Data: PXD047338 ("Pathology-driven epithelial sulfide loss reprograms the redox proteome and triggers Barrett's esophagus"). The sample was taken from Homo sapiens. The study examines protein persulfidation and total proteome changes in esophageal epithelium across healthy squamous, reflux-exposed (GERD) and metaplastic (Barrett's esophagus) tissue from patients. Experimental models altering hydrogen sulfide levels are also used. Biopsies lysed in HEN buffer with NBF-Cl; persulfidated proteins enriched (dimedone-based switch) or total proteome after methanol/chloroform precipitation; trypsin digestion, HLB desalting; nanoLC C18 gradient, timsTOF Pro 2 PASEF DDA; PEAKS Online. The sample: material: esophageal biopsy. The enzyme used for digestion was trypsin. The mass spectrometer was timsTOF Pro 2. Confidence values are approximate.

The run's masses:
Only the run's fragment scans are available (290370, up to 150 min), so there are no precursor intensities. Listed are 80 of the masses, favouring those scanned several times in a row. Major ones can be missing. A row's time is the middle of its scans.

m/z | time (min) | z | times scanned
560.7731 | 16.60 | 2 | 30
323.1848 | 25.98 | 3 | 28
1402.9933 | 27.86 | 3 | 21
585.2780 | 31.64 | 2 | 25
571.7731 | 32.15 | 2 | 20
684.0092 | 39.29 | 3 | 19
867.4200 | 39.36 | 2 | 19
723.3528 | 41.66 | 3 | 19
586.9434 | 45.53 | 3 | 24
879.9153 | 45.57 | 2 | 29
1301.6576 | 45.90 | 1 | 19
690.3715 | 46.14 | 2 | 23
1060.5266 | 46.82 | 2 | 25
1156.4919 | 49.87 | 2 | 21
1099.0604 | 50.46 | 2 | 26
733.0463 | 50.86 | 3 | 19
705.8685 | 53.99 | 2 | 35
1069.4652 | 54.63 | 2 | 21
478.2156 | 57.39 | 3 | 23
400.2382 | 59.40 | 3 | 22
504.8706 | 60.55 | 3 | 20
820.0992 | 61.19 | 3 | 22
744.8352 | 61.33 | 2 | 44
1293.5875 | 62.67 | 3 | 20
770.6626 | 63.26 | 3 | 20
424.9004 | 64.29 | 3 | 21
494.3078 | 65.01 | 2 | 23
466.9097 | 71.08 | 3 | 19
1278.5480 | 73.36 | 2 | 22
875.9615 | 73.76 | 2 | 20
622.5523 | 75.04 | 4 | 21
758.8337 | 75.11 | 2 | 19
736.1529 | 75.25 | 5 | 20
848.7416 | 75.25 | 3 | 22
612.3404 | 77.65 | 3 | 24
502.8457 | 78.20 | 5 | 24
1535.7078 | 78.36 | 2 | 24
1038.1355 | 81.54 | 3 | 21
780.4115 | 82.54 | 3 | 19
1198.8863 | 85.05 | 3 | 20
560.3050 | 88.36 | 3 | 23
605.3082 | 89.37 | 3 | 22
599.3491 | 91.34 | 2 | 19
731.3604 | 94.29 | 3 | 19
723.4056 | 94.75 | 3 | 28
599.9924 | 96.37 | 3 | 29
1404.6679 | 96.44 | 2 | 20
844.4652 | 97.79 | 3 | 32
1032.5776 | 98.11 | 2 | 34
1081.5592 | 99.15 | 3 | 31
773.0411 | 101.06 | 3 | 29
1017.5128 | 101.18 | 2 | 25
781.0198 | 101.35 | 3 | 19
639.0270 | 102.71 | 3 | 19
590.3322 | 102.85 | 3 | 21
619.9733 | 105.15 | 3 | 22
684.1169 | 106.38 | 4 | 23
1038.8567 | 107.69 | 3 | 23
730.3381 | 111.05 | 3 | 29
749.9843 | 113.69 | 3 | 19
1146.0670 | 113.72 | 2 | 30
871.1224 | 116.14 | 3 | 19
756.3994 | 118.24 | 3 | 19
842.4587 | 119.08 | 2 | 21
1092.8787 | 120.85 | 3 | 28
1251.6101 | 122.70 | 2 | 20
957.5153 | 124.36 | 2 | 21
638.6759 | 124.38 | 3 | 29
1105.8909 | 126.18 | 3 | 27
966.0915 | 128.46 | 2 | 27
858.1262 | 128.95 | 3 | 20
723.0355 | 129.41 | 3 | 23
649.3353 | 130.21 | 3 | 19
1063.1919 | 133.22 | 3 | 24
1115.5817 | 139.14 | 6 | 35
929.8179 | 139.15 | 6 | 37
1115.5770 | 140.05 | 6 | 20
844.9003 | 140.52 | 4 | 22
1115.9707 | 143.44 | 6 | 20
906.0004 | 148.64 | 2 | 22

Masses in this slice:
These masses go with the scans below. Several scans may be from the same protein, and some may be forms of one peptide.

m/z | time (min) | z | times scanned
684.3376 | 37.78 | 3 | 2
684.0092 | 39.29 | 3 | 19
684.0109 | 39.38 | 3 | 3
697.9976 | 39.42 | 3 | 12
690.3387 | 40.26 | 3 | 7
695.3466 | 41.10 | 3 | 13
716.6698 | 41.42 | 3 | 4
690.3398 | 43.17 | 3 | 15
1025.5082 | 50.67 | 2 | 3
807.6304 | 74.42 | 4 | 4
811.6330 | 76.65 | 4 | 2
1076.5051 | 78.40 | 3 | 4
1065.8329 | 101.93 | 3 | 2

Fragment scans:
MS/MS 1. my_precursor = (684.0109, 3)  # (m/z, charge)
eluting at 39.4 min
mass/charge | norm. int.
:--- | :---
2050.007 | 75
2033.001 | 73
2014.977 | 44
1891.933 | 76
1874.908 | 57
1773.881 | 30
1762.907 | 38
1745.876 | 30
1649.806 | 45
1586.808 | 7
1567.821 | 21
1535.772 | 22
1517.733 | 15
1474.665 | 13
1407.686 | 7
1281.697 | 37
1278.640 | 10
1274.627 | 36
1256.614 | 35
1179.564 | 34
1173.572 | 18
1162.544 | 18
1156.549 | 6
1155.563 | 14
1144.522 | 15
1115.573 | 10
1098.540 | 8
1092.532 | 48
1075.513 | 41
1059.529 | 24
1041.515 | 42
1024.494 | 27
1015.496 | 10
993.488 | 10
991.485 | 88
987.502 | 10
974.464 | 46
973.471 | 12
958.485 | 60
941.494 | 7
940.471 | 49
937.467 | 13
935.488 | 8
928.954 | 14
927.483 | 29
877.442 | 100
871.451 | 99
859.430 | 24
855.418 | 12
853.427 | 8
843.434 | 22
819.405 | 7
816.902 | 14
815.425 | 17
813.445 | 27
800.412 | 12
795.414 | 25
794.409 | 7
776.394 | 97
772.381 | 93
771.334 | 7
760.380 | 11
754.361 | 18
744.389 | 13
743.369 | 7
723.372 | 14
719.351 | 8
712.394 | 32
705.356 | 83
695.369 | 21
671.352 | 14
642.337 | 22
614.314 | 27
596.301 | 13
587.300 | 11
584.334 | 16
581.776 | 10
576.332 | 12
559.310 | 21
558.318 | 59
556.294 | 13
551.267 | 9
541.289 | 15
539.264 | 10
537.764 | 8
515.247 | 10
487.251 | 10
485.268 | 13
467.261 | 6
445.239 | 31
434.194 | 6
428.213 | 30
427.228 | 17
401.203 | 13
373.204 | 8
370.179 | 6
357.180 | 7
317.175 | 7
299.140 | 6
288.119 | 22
Peak annotations: -
Proposed peptide: none found

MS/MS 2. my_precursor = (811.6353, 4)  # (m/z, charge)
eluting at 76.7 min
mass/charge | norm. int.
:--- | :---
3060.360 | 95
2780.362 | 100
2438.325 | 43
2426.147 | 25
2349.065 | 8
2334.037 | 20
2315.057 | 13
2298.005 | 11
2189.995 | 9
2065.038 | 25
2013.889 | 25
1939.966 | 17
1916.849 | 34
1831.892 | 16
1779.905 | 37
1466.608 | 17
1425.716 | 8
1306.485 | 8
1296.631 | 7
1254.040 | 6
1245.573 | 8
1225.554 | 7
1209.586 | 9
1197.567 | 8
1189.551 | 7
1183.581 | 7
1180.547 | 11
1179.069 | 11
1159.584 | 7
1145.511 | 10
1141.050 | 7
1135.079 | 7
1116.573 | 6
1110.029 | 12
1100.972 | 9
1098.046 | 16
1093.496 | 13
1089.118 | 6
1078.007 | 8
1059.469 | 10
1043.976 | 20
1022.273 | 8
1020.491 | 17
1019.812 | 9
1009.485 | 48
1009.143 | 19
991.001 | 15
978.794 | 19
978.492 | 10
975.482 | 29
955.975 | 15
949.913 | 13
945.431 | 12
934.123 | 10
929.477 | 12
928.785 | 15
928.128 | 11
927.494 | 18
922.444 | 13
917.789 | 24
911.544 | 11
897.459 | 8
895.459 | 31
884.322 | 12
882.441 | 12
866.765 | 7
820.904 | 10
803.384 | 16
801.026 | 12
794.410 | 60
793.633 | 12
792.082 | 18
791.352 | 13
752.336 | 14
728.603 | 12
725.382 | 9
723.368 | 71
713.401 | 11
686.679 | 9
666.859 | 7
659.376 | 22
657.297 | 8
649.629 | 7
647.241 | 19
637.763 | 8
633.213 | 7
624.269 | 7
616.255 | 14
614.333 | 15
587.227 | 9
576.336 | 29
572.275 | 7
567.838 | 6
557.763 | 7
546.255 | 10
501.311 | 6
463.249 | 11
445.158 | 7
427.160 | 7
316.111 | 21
Peak annotations: b3 316.111, b4 445.158, y4 463.249, y5 576.336, y6 723.368, y7 794.410, y16-17(2+) 882.441, y8 895.459, y18(2+) 991.001, y9 1009.485, y26(3+) 1019.812, y11-17 1180.547, y11 1197.567, b21(2+) 1225.554, y12 1296.631, y13 1425.716, b20 2349.065
Proposed peptide: DAEEW(diox)FHTKSAELNKEVSTNTAM(ox)IQTSK
Certainty: 35%
Alternatives: anything else (65%)

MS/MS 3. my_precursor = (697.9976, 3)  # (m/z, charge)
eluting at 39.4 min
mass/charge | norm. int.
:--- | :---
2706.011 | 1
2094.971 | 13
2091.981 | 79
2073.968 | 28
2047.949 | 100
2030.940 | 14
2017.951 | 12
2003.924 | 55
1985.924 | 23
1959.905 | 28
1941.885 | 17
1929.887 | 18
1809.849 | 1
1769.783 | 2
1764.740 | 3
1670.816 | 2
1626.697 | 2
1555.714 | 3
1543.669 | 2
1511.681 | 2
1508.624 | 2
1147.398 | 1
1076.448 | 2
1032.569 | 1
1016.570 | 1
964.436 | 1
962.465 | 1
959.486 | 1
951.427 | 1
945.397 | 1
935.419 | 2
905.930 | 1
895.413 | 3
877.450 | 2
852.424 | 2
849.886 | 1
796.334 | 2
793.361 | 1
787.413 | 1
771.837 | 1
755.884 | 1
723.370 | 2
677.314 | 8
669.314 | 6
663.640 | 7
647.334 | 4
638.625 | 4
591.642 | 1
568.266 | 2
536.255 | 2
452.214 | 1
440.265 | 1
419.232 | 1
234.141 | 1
Peak annotations: y2 234.141, y6 723.370, b7 796.334, y8-18 877.450, b8 895.413, b9-18 964.436, p 2091.981
Proposed peptide: SAELNKEVSTNTAM(ox)IQTSK + an aluminium ion in place of three protons (+23.958 Da) (site open)
Certainty: 40%
Alternatives: anything else (60%)

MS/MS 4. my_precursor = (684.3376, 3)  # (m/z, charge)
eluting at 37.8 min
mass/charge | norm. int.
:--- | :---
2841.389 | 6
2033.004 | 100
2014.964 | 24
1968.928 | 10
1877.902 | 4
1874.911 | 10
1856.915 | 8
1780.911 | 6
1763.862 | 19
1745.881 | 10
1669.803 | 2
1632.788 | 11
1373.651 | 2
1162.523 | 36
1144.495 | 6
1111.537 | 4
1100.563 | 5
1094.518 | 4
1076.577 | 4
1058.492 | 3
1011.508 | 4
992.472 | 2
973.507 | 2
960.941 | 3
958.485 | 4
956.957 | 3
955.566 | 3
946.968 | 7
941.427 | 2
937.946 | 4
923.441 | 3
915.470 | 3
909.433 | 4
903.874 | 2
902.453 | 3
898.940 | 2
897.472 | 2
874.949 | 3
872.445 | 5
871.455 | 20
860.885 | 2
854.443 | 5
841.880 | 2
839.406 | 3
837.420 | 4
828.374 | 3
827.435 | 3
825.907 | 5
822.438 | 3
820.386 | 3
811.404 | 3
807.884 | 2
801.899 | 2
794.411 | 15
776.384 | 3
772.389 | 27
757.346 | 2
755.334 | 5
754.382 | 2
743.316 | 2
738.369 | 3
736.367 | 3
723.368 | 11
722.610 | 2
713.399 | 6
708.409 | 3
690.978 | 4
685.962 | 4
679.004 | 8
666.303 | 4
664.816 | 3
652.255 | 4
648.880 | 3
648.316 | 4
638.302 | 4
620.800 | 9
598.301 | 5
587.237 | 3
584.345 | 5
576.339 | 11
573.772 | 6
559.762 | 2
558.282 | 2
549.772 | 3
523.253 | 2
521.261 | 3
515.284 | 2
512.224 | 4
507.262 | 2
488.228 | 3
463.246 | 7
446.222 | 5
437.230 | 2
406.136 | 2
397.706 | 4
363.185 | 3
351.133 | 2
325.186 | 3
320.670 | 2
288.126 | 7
Peak annotations: y7(2+) 397.706, y4-17 446.222, y4 463.246, y9-17(2+) 488.228, b10-18(2+) 521.261, y5 576.339, b12-17(2+) 620.800, b13(2+) 664.816, y6 723.368, b7-18 754.382, b7 772.389, y7-18 776.384, y7 794.411, y15(2+) 825.907, b8 871.455, b17(2+) 909.433, y17-18(2+) 937.946, y17(2+) 946.968, b9 958.485, y9 992.472, y11-18 1162.523, y15-18 1632.788, y16-18 1745.881, y16 1763.862, y17-18 1874.911
Proposed peptide: SAELNKEVSTN(-nh3)TAM(ox)IQTSK
Certainty: 70%
Alternatives: anything else (30%)

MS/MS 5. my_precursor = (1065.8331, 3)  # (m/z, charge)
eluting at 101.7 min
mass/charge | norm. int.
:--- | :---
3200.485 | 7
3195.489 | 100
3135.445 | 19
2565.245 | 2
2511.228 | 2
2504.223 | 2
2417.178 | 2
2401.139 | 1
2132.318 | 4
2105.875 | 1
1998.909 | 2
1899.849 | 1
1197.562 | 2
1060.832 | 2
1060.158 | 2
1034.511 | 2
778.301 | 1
Peak annotations: b6 778.301, p-17(3+) 1060.158, b21-17 2401.139
Proposed peptide: DAEEWFHTKSAELNKEVSTNTAMIQTSK
Certainty: 60%
Alternatives: anything else (40%)

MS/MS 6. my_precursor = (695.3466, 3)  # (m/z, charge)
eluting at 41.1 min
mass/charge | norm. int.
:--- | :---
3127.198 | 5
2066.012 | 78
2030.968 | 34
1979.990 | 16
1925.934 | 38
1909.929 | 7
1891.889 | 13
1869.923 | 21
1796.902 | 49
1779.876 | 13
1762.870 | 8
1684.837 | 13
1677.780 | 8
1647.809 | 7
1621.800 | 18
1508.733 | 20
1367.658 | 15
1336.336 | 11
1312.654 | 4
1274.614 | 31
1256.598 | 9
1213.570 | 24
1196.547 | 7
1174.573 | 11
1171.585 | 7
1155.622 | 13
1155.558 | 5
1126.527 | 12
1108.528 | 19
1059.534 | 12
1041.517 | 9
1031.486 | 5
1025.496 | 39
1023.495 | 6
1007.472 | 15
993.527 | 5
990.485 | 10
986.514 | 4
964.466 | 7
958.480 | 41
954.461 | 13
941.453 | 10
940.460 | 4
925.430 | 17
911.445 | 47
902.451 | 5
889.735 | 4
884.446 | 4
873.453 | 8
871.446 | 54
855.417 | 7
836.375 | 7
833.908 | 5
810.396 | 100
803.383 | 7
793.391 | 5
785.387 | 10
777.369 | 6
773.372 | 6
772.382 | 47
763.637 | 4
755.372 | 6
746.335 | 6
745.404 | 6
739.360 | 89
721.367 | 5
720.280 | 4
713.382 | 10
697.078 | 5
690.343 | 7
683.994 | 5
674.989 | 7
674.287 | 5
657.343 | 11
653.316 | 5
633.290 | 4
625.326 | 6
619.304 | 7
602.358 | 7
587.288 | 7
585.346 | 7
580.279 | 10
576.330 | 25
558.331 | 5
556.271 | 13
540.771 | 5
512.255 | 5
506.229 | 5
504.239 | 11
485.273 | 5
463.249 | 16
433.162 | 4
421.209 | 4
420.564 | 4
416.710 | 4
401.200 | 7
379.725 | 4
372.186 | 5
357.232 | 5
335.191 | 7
Peak annotations: y3 335.191, internal NKE 372.186, b4 401.200, y4 463.249, internal ELNK 485.273, y9-18(2+) 504.239, internal M(diox)IQT 506.229, y5-18 558.331, y5 576.330, b11(2+) 587.288, b6-18 625.326, y6 739.360, b14-17(2+) 746.335, b7 772.382, y14(2+) 785.387, y7 810.396, y15-17(2+) 833.908, b8 871.446, y8 911.445, b9-18 940.460, b9-17 941.453, y17-18(2+) 954.461, b9 958.480, y18-17(2+) 990.485, y9-18 1007.472, y9 1025.496, b10-18 1041.517, b10 1059.534, y10-18 1108.528, y10 1126.527, b11-18 1155.558, y11-17 1196.547, y11 1213.570, b12-18 1256.598, b12 1274.614, y12 1312.654, y16-17 1779.876, y16 1796.902, y17 1925.934
Proposed peptide: SAELNKEVSTNTAM(diox)IQTSK
Certainty: 90%

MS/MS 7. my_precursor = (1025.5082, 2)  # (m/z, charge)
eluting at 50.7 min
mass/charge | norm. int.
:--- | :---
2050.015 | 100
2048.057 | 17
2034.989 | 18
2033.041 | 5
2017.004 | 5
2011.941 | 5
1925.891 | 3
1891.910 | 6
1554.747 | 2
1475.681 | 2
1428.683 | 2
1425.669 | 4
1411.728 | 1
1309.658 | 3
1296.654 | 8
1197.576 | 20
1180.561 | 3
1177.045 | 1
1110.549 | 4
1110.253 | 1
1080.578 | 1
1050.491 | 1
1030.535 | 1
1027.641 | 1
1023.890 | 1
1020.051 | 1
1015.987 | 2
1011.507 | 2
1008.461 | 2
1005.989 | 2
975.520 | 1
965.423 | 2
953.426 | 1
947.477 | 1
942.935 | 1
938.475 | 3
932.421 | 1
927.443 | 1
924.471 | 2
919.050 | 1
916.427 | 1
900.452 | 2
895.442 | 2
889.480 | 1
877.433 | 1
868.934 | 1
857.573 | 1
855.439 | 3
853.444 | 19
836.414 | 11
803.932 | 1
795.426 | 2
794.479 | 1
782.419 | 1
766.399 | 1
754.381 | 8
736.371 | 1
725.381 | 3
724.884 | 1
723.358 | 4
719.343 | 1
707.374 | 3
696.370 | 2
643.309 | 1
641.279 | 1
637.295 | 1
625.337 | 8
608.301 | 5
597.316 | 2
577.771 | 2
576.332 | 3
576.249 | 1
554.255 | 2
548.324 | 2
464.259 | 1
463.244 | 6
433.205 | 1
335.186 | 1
Peak annotations: -
Proposed peptide: unassigned

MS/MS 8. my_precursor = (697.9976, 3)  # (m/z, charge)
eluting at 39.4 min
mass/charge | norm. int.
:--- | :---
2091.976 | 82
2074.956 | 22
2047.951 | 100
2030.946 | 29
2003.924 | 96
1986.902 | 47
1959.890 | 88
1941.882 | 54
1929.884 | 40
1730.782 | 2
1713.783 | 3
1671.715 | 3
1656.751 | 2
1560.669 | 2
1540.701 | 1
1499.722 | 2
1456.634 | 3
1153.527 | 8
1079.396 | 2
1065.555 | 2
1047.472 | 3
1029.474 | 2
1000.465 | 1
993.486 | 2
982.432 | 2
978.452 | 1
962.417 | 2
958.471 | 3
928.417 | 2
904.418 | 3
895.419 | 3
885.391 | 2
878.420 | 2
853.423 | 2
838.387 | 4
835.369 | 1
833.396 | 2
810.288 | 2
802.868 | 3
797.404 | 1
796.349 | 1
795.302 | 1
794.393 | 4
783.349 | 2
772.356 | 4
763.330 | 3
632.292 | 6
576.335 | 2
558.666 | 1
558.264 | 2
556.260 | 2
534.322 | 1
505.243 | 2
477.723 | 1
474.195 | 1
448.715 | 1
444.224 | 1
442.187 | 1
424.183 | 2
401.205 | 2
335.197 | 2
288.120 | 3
Peak annotations: b3 288.120, y3 335.197, b4 401.205, y9(2+) 505.243, y5 576.335, y7 794.393, b7 796.349, y8-17 878.420, b8 895.419, y17-18(2+) 958.471, b9 982.432, y18-18 1986.902, p 2091.976
Proposed peptide: SAELNKEVSTNTAM(ox)IQTSK, carrying an aluminium ion in place of three protons (+23.958 Da) at an undetermined site
Certainty: 40%
Alternatives: anything else (60%)

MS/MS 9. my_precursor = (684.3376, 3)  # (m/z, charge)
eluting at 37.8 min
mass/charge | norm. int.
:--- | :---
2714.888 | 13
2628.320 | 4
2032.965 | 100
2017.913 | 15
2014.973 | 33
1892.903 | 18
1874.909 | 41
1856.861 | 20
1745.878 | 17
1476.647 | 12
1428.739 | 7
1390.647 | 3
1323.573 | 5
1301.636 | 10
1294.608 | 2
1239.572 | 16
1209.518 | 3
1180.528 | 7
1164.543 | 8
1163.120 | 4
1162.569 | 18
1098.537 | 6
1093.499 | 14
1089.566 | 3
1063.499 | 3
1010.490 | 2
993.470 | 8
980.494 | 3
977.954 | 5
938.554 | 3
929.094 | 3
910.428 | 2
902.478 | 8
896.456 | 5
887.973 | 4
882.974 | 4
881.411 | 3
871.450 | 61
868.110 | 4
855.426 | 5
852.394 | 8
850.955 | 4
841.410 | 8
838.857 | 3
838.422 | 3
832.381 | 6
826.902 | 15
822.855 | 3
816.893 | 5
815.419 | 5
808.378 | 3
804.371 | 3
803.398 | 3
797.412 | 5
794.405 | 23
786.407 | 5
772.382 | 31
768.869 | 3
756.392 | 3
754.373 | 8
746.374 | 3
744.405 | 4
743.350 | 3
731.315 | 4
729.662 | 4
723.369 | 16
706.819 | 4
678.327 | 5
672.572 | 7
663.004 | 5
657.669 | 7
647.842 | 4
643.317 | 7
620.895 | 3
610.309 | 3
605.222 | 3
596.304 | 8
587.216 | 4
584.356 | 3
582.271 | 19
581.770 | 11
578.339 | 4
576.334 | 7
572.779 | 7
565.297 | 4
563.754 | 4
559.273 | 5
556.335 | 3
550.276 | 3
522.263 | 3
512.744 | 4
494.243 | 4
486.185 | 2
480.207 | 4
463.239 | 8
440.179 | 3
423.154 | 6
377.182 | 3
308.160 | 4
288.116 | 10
Against scan 6, the neutral mass is about 33.03 Da lighter. Recurring here: that scan's b7, b8, y4 and y5. Shifted by that mass, divided by the ion's charge: that scan's y10 to 1093.499, y11 to 1180.528, y14(2+) to 768.869, y17 to 1892.903.
Peak annotations: b3 288.116, y4 463.239, y5 576.334, y11-18(2+) 581.770, y11-17(2+) 582.271, p-64(3+) 663.004, p-18(3+) 678.327, y6 723.369, b7-18 754.373, y14(2+) 768.869, b7 772.382, y7 794.405, y15-18(2+) 816.893, b8 871.450, y10 1093.499, y11 1180.528, b12-18 1239.572, y13-18 1390.647, y16-18 1745.878, y17-18 1874.909, y17 1892.903
Proposed peptide: SAELNKEVSTN(-nh3)TAM(ox)IQTSK
Certainty: 70%
Alternatives: anything else (30%)

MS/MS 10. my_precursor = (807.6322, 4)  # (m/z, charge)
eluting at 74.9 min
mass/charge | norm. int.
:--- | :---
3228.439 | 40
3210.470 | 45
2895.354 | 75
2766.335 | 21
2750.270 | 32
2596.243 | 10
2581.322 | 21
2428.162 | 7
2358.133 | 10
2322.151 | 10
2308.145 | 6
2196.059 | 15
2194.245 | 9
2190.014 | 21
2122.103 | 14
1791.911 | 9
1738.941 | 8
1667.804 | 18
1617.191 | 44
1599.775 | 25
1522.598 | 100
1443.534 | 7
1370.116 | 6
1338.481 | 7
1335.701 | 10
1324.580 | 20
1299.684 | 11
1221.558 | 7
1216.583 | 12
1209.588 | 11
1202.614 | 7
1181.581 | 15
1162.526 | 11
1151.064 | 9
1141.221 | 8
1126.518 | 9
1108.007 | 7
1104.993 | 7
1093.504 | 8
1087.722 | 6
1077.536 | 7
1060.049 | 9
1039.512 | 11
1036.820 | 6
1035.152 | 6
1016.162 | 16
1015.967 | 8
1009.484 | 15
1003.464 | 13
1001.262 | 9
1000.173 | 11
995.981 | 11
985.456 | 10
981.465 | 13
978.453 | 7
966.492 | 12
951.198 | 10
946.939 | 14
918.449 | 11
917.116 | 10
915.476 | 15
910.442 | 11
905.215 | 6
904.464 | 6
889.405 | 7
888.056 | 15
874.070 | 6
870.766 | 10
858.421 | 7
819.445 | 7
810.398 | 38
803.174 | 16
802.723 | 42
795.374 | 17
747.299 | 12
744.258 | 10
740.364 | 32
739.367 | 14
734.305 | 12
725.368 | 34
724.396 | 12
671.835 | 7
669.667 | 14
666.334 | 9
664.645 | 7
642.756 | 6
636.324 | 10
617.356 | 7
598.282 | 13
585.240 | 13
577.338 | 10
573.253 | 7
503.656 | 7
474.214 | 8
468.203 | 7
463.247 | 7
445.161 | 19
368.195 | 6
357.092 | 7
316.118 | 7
Peak annotations: b3 316.118, b4 445.161, y4 463.247, y11-18(2+) 598.282, y18(3+) 666.334, y6 739.367, y7 810.398, b19-17(2+) 1093.504, b21(2+) 1209.588, y24-17 2766.335, y25-17 2895.354
Proposed peptide: DAEEWFHTKSAELNKEVSTNTAM(diox)IQTSK
Certainty: 35%
Alternatives: anything else (65%)

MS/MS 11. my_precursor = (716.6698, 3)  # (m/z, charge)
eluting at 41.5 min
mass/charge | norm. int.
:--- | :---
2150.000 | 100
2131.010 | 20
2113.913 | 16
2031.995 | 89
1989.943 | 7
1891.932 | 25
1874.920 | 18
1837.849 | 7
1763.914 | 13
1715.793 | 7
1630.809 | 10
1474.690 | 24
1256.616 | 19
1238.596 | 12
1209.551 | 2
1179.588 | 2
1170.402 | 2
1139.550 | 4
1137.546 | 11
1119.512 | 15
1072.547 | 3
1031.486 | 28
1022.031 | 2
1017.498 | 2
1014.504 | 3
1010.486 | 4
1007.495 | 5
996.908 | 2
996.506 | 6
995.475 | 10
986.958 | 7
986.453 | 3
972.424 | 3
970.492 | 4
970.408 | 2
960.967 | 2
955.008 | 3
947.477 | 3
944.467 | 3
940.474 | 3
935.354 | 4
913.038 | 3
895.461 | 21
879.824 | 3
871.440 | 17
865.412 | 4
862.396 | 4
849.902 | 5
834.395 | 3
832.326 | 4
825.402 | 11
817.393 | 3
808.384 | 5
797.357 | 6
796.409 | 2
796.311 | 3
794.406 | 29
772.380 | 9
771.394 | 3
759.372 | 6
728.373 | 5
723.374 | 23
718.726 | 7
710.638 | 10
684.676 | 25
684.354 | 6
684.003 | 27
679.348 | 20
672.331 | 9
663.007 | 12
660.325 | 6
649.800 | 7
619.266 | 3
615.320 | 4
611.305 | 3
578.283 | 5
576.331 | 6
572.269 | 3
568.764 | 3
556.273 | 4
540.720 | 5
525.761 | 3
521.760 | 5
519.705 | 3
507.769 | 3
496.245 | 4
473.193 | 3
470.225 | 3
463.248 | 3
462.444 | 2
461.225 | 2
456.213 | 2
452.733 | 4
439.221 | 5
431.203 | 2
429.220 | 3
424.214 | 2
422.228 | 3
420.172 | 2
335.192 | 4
Compared with scan 6, the neutral mass is about 63.97 Da heavier. The peaks in common include that scan's b7, b8, y3, y4 and y5. Shifted by that mass: that scan's y17 to 1989.943.
Peak annotations: y3 335.192, y8-18(2+) 439.221, y4 463.248, y9-18(2+) 496.245, y5 576.331, b11-98(2+) 578.283, p-98(3+) 684.003, y6 723.374, b7 772.380, y7 794.406, y14-18(2+) 808.384, y14(2+) 817.393, y15-98(2+) 825.402, y15-18(2+) 865.412, b8 871.440, y8 895.461, b9-98 940.474, y17-18(2+) 986.453, y17-17(2+) 986.958, y17(2+) 995.475, y11-98 1179.588, b12-98 1256.616, b14-98 1474.690, b16-98 1715.793, y17-98 1891.932, y17 1989.943
Proposed peptide: SAELNKEVS(ph)TNTAM(ox)IQTSK
Certainty: 75%
Alternatives: SAELNKEVST(ph)NTAM(ox)IQTSK (20%)
Localization is not certain.

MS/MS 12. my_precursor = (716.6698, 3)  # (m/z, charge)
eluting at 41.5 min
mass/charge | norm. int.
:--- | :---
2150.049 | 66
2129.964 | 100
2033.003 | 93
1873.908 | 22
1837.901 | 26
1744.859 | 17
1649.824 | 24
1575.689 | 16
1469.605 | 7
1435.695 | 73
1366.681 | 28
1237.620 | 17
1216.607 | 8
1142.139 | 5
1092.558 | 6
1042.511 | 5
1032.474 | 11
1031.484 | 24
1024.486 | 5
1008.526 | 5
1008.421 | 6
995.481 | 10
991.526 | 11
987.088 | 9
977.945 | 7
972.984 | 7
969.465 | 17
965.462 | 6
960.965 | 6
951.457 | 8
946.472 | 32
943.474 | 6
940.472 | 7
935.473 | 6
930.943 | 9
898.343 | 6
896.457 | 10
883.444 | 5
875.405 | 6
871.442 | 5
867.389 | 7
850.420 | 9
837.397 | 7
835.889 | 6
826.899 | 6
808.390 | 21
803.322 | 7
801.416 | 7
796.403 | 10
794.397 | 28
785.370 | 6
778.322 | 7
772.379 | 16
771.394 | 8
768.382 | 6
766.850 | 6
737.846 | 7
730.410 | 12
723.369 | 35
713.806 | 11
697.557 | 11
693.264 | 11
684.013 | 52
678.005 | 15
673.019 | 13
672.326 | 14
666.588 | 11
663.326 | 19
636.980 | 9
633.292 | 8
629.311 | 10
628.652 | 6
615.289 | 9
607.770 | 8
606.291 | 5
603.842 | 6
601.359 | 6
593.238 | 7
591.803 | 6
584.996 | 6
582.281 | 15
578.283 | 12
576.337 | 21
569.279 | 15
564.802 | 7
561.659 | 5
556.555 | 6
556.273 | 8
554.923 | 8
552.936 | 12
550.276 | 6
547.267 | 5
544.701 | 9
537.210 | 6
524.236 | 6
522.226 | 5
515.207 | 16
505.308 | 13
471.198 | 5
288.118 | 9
Against scan 6, the neutral mass is about 63.97 Da heavier. Shared peaks include that scan's b7, b8 and y5.
Peak annotations: b3 288.118, y10-17(2+) 547.267, y5 576.337, b11-98(2+) 578.283, p-98(3+) 684.013, y6 723.369, y7-64 730.410, b14-98(2+) 737.846, y14-98(2+) 768.382, b7 772.379, b14-17(2+) 778.322, y7 794.397, b8 871.442, y16(2+) 930.943, b9-98 940.472, y17-98(2+) 946.472, y17(2+) 995.481, y15-98 1649.824
Proposed peptide: SAELNKEVS(ph)TNTAM(ox)IQTSK
Certainty: 65%
Alternatives: SAELNKEVST(ph)NTAM(ox)IQTSK (30%)
Localization is not certain.

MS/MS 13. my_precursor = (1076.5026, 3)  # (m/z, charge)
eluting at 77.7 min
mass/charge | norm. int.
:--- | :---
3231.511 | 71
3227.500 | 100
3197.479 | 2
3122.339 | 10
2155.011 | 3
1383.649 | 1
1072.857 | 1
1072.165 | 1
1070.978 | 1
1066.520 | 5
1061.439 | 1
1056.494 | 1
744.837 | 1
Peak annotations: y24-17(2+) 1383.649, p 3227.500
Proposed peptide: DAEEW(ox)FHTKSAELNKEVSTNTAM(ox)IQTSK
Certainty: 30%
Alternatives: anything else (70%)

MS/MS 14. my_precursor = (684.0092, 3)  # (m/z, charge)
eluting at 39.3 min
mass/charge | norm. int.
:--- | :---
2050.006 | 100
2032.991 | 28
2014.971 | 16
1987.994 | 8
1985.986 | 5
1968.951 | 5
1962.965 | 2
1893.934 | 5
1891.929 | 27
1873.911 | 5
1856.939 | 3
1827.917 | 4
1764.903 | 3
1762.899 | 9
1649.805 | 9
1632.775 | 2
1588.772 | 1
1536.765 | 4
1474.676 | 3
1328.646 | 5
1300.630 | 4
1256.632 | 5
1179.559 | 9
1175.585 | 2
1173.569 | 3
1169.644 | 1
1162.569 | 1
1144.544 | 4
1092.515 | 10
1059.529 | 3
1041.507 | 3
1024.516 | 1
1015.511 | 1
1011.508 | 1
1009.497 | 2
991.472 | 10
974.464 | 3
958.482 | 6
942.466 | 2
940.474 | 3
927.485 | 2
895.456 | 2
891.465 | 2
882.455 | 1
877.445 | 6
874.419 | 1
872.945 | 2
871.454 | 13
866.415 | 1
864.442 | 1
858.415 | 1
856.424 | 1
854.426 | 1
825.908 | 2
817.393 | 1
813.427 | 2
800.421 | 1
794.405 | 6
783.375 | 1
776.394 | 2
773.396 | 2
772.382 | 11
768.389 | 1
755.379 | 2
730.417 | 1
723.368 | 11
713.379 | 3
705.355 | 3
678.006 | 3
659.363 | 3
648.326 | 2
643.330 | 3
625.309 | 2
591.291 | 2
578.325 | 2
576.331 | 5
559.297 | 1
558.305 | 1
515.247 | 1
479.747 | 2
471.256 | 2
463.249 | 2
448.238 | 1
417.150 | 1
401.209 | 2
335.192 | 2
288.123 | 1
Compared with scan 6, the neutral mass is about 34.01 Da lighter. Recurring here: scan 6's b4, b7, b8, b9, b10, y3, y4 and y5. Moved by the same mass, divided by the ion's charge: scan 6's y8 to 877.445, y9 to 991.472, y10 to 1092.515, y11 to 1179.559, y14(2+) to 768.389.
Peak annotations: b3 288.123, y3 335.192, b4 401.209, y4 463.249, internal NKEV 471.256, b9(2+) 479.747, b5 515.247, y5 576.331, b6 643.330, p-18(3+) 678.006, y6-18 705.355, y6 723.368, y14(2+) 768.389, b7 772.382, y7-18 776.394, y7 794.405, b8-17 854.426, b16(2+) 858.415, b8 871.454, y16-18(2+) 872.945, y8 877.445, y9-64 927.485, b9-18 940.474, b9 958.482, y9-17 974.464, y9 991.472, b10-18 1041.507, b10 1059.529, y10 1092.515, b11 1173.569, y11 1179.559, b12 1256.632, b14 1474.676, y15-17 1632.775, y15 1649.805, y16 1762.899, y17-18 1873.911, y17 1891.929, y18 1962.965, p 2050.006
Proposed peptide: SAELNKEVSTNT(-h2o)AM(ox)IQTSK
Certainty: 85%
Alternatives: anything else (15%)

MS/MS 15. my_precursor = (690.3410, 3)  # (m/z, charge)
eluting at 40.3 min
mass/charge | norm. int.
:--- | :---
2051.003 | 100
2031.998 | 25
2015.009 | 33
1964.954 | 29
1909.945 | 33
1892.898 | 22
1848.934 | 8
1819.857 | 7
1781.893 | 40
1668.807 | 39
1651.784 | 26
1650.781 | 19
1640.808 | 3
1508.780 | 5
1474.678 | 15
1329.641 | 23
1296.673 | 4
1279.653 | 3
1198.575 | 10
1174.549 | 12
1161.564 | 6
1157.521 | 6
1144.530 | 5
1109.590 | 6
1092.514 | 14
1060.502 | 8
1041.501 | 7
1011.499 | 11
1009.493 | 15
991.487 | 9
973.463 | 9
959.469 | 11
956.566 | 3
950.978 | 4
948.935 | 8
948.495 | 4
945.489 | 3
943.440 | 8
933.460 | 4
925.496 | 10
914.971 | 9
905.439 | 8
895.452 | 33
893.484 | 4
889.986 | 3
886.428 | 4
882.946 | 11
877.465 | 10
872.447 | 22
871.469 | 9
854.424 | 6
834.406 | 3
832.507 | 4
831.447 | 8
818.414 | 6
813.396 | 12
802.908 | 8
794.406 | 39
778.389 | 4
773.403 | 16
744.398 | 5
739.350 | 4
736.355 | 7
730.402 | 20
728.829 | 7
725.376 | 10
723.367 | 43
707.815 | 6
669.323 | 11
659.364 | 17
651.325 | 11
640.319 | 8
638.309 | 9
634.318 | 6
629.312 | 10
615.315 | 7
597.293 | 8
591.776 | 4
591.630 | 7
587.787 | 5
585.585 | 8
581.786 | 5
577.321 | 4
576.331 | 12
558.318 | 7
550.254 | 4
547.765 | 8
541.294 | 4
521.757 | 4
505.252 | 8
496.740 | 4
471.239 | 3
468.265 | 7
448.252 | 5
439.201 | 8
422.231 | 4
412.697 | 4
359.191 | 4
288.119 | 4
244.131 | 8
Compared with scan 14, the neutral mass is about 19.00 Da heavier. Shared peaks include scan 14's b3, y5, y6 and y7. Shifted by that mass: that scan's y15 to 1668.807, y16 to 1781.893.
Peak annotations: internal N(deam)K 244.131, b3 288.119, b9-18(2+) 471.239, y9-17(2+) 496.740, y9(2+) 505.252, b10-18(2+) 521.757, y5-18 558.318, y5 576.331, b11(2+) 587.787, b12-18(2+) 629.312, b12(2+) 638.309, y12-17(2+) 640.319, y6 723.367, y7 794.406, b8-18 854.424, b8 872.447, y16-17(2+) 882.946, y8 895.452, b9 959.469, y18(2+) 991.487, y9 1009.493, b10 1060.502, y10-18 1092.514, b11-17 1157.521, b11 1174.549, y15-18 1650.781, y15-17 1651.784, y15 1668.807, y16 1781.893, y17-18 1892.898, y18-17 1964.954
Proposed peptide: SAELN(deam)KEVSTNTAM(ox)IQTSK
Certainty: 85%
Alternatives: anything else (15%)

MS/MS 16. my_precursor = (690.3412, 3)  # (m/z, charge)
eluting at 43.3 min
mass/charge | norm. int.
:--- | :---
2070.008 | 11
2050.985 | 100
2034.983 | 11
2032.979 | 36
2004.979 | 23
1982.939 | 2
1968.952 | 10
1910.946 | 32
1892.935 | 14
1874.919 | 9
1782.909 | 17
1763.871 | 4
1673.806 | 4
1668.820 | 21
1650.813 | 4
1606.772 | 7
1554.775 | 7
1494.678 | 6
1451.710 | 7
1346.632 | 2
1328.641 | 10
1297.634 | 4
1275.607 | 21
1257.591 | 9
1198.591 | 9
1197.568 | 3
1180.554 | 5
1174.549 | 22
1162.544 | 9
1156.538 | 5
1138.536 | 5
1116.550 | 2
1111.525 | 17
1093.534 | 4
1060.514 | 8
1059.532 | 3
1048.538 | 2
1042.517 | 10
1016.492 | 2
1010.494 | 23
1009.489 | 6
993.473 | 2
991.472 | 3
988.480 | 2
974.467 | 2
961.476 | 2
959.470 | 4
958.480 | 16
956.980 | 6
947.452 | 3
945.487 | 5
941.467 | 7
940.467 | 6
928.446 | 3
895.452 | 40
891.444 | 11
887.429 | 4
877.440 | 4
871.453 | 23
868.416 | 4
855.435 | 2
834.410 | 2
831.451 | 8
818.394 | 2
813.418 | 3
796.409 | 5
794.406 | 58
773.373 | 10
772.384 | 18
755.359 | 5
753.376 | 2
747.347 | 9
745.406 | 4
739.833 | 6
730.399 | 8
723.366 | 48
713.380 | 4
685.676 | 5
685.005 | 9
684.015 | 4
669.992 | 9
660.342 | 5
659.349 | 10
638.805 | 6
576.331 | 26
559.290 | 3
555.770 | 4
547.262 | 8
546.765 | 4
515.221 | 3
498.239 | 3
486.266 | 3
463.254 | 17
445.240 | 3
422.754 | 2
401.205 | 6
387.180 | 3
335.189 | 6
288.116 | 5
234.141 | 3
Same precursor as scan 15, but 3 min later. A modification may sit on another residue here, which would move the fragments between the two sites. The peaks in common include that scan's b3, b11, y5, y6, y7, y8, y15 and y18(2+).
Peak annotations: y2 234.141, b3 288.116, y3 335.189, b4 401.205, y4-18 445.240, y4 463.254, y10-18(2+) 547.262, y5 576.331, y6 723.366, b14(2+) 747.347, b7-17 755.359, b7 772.384, y7 794.406, y8-64 831.451, b8 871.453, y8-18 877.440, y16(2+) 891.444, y8 895.452, b9-18 940.467, b9-17 941.467, y17-17(2+) 947.452, b9 958.480, y18(2+) 991.472, y9-17 993.473, y9 1010.494, b10-17 1042.517, b10 1059.532, y10-18 1093.534, y10 1111.525, b11-18 1156.538, b11 1174.549, y11-18 1180.554, b12-18 1257.591, b12 1275.607, y12 1297.634, b13-18 1328.641, b13 1346.632, y14 1554.775, b15 1606.772, y15-18 1650.813, y15 1668.820, y16-18 1763.871, y17-18 1892.935, y17 1910.946
Proposed peptide: SAELNKEVSTN(deam)TAM(ox)IQTSK
Certainty: 90%

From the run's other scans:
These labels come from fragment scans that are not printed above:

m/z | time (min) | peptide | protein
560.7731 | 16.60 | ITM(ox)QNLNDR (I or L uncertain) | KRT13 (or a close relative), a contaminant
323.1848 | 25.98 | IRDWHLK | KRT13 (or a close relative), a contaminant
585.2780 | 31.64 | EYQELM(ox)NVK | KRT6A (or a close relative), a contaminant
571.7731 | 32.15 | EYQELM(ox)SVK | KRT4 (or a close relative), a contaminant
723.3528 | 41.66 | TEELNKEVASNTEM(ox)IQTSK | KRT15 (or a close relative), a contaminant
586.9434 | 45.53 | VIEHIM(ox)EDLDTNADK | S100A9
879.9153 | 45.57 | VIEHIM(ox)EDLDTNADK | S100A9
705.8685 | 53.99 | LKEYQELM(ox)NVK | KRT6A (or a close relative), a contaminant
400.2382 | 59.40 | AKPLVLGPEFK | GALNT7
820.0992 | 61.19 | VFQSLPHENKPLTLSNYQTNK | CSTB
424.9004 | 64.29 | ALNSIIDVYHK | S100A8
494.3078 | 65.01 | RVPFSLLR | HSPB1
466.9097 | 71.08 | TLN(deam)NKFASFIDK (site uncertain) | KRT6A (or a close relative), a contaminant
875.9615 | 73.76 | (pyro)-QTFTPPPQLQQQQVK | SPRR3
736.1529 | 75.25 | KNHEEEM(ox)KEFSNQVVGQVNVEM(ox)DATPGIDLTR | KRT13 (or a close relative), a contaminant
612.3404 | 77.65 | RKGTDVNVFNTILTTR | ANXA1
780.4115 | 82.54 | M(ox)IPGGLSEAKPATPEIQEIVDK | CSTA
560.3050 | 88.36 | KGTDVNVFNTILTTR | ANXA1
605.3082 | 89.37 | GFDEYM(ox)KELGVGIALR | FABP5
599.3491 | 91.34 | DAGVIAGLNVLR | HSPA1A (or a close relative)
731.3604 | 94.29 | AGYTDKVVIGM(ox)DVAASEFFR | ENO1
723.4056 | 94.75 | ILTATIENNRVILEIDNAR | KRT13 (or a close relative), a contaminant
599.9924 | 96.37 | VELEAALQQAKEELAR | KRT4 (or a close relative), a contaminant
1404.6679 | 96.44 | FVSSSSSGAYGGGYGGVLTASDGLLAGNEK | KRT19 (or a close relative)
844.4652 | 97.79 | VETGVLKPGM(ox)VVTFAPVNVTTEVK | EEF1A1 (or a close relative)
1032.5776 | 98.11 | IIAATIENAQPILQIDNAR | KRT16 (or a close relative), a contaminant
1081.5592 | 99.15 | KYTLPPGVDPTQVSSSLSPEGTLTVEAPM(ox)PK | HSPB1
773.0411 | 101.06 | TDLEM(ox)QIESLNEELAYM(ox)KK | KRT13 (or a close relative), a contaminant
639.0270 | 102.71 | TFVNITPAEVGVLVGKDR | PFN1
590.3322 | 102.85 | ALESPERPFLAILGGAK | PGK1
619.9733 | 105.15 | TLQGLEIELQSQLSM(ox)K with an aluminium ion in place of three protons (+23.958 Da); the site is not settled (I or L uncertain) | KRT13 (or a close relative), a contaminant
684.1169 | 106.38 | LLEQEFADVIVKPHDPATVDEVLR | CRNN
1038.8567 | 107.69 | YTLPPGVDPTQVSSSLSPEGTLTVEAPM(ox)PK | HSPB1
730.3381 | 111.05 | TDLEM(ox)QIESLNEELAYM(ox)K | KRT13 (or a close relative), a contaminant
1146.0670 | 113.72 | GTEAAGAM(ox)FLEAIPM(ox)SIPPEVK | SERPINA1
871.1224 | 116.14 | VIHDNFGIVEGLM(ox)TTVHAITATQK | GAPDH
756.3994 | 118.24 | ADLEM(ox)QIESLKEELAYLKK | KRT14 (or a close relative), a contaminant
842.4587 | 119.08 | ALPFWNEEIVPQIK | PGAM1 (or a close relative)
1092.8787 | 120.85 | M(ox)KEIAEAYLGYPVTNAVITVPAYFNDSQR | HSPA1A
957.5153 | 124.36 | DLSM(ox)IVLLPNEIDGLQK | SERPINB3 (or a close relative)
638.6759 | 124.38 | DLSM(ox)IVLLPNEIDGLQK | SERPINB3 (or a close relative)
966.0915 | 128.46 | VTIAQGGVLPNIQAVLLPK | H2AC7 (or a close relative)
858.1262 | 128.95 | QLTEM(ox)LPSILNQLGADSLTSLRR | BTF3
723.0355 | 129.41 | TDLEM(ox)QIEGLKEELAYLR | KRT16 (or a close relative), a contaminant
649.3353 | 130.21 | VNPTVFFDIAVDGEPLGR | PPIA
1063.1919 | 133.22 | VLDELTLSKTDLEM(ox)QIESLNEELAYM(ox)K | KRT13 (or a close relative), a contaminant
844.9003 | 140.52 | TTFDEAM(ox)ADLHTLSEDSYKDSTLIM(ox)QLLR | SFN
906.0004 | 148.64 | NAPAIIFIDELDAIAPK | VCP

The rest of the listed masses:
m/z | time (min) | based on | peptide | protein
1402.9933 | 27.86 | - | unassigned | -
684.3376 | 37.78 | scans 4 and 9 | SAELNKEVSTN(-nh3)TAM(ox)IQTSK (uncertain) | KRT13 (or a close relative), a contaminant, if the peptide is right
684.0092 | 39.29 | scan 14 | SAELNKEVSTNT(-h2o)AM(ox)IQTSK | KRT13 (or a close relative), a contaminant
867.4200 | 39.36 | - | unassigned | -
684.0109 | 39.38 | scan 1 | unassigned | -
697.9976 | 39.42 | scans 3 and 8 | SAELNKEVSTNTAM(ox)IQTSK plus an aluminium ion in place of three protons (+23.958 Da), site not determined (only a guess) | KRT13 (or a close relative), a contaminant, if the peptide is right
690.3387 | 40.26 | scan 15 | SAELN(deam)KEVSTNTAM(ox)IQTSK | KRT13 (or a close relative), a contaminant
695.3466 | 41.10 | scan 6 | SAELNKEVSTNTAM(diox)IQTSK | KRT13 (or a close relative), a contaminant
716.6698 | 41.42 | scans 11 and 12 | SAELNKEVS(ph)TNTAM(ox)IQTSK (site uncertain) | KRT13 (or a close relative), a contaminant
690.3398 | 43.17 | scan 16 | SAELNKEVSTN(deam)TAM(ox)IQTSK | KRT13 (or a close relative), a contaminant
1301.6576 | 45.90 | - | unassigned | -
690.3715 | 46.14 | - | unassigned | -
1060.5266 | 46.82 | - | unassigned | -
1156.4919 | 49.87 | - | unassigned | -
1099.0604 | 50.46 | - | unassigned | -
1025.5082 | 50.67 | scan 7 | unassigned | -
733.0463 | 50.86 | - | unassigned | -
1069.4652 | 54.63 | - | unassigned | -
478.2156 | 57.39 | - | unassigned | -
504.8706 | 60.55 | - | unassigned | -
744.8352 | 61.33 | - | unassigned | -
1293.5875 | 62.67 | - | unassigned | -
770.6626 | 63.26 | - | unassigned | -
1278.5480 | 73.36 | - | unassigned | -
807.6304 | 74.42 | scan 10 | DAEEWFHTKSAELNKEVSTNTAM(diox)IQTSK (only a guess) | KRT13 (or a close relative), a contaminant, if the peptide is right
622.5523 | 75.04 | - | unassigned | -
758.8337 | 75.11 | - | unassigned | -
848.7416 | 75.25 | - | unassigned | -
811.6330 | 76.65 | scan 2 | DAEEW(diox)FHTKSAELNKEVSTNTAM(ox)IQTSK (only a guess) | KRT13 (or a close relative), a contaminant, if the peptide is right
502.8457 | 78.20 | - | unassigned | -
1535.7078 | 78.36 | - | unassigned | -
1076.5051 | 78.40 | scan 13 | DAEEW(ox)FHTKSAELNKEVSTNTAM(ox)IQTSK (only a guess) | KRT13 (or a close relative), a contaminant, if the peptide is right
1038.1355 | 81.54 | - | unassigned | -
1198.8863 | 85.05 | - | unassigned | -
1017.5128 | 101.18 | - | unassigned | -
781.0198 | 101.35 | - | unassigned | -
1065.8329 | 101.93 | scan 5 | DAEEWFHTKSAELNKEVSTNTAMIQTSK (uncertain) | KRT13 (or a close relative), a contaminant, if the peptide is right
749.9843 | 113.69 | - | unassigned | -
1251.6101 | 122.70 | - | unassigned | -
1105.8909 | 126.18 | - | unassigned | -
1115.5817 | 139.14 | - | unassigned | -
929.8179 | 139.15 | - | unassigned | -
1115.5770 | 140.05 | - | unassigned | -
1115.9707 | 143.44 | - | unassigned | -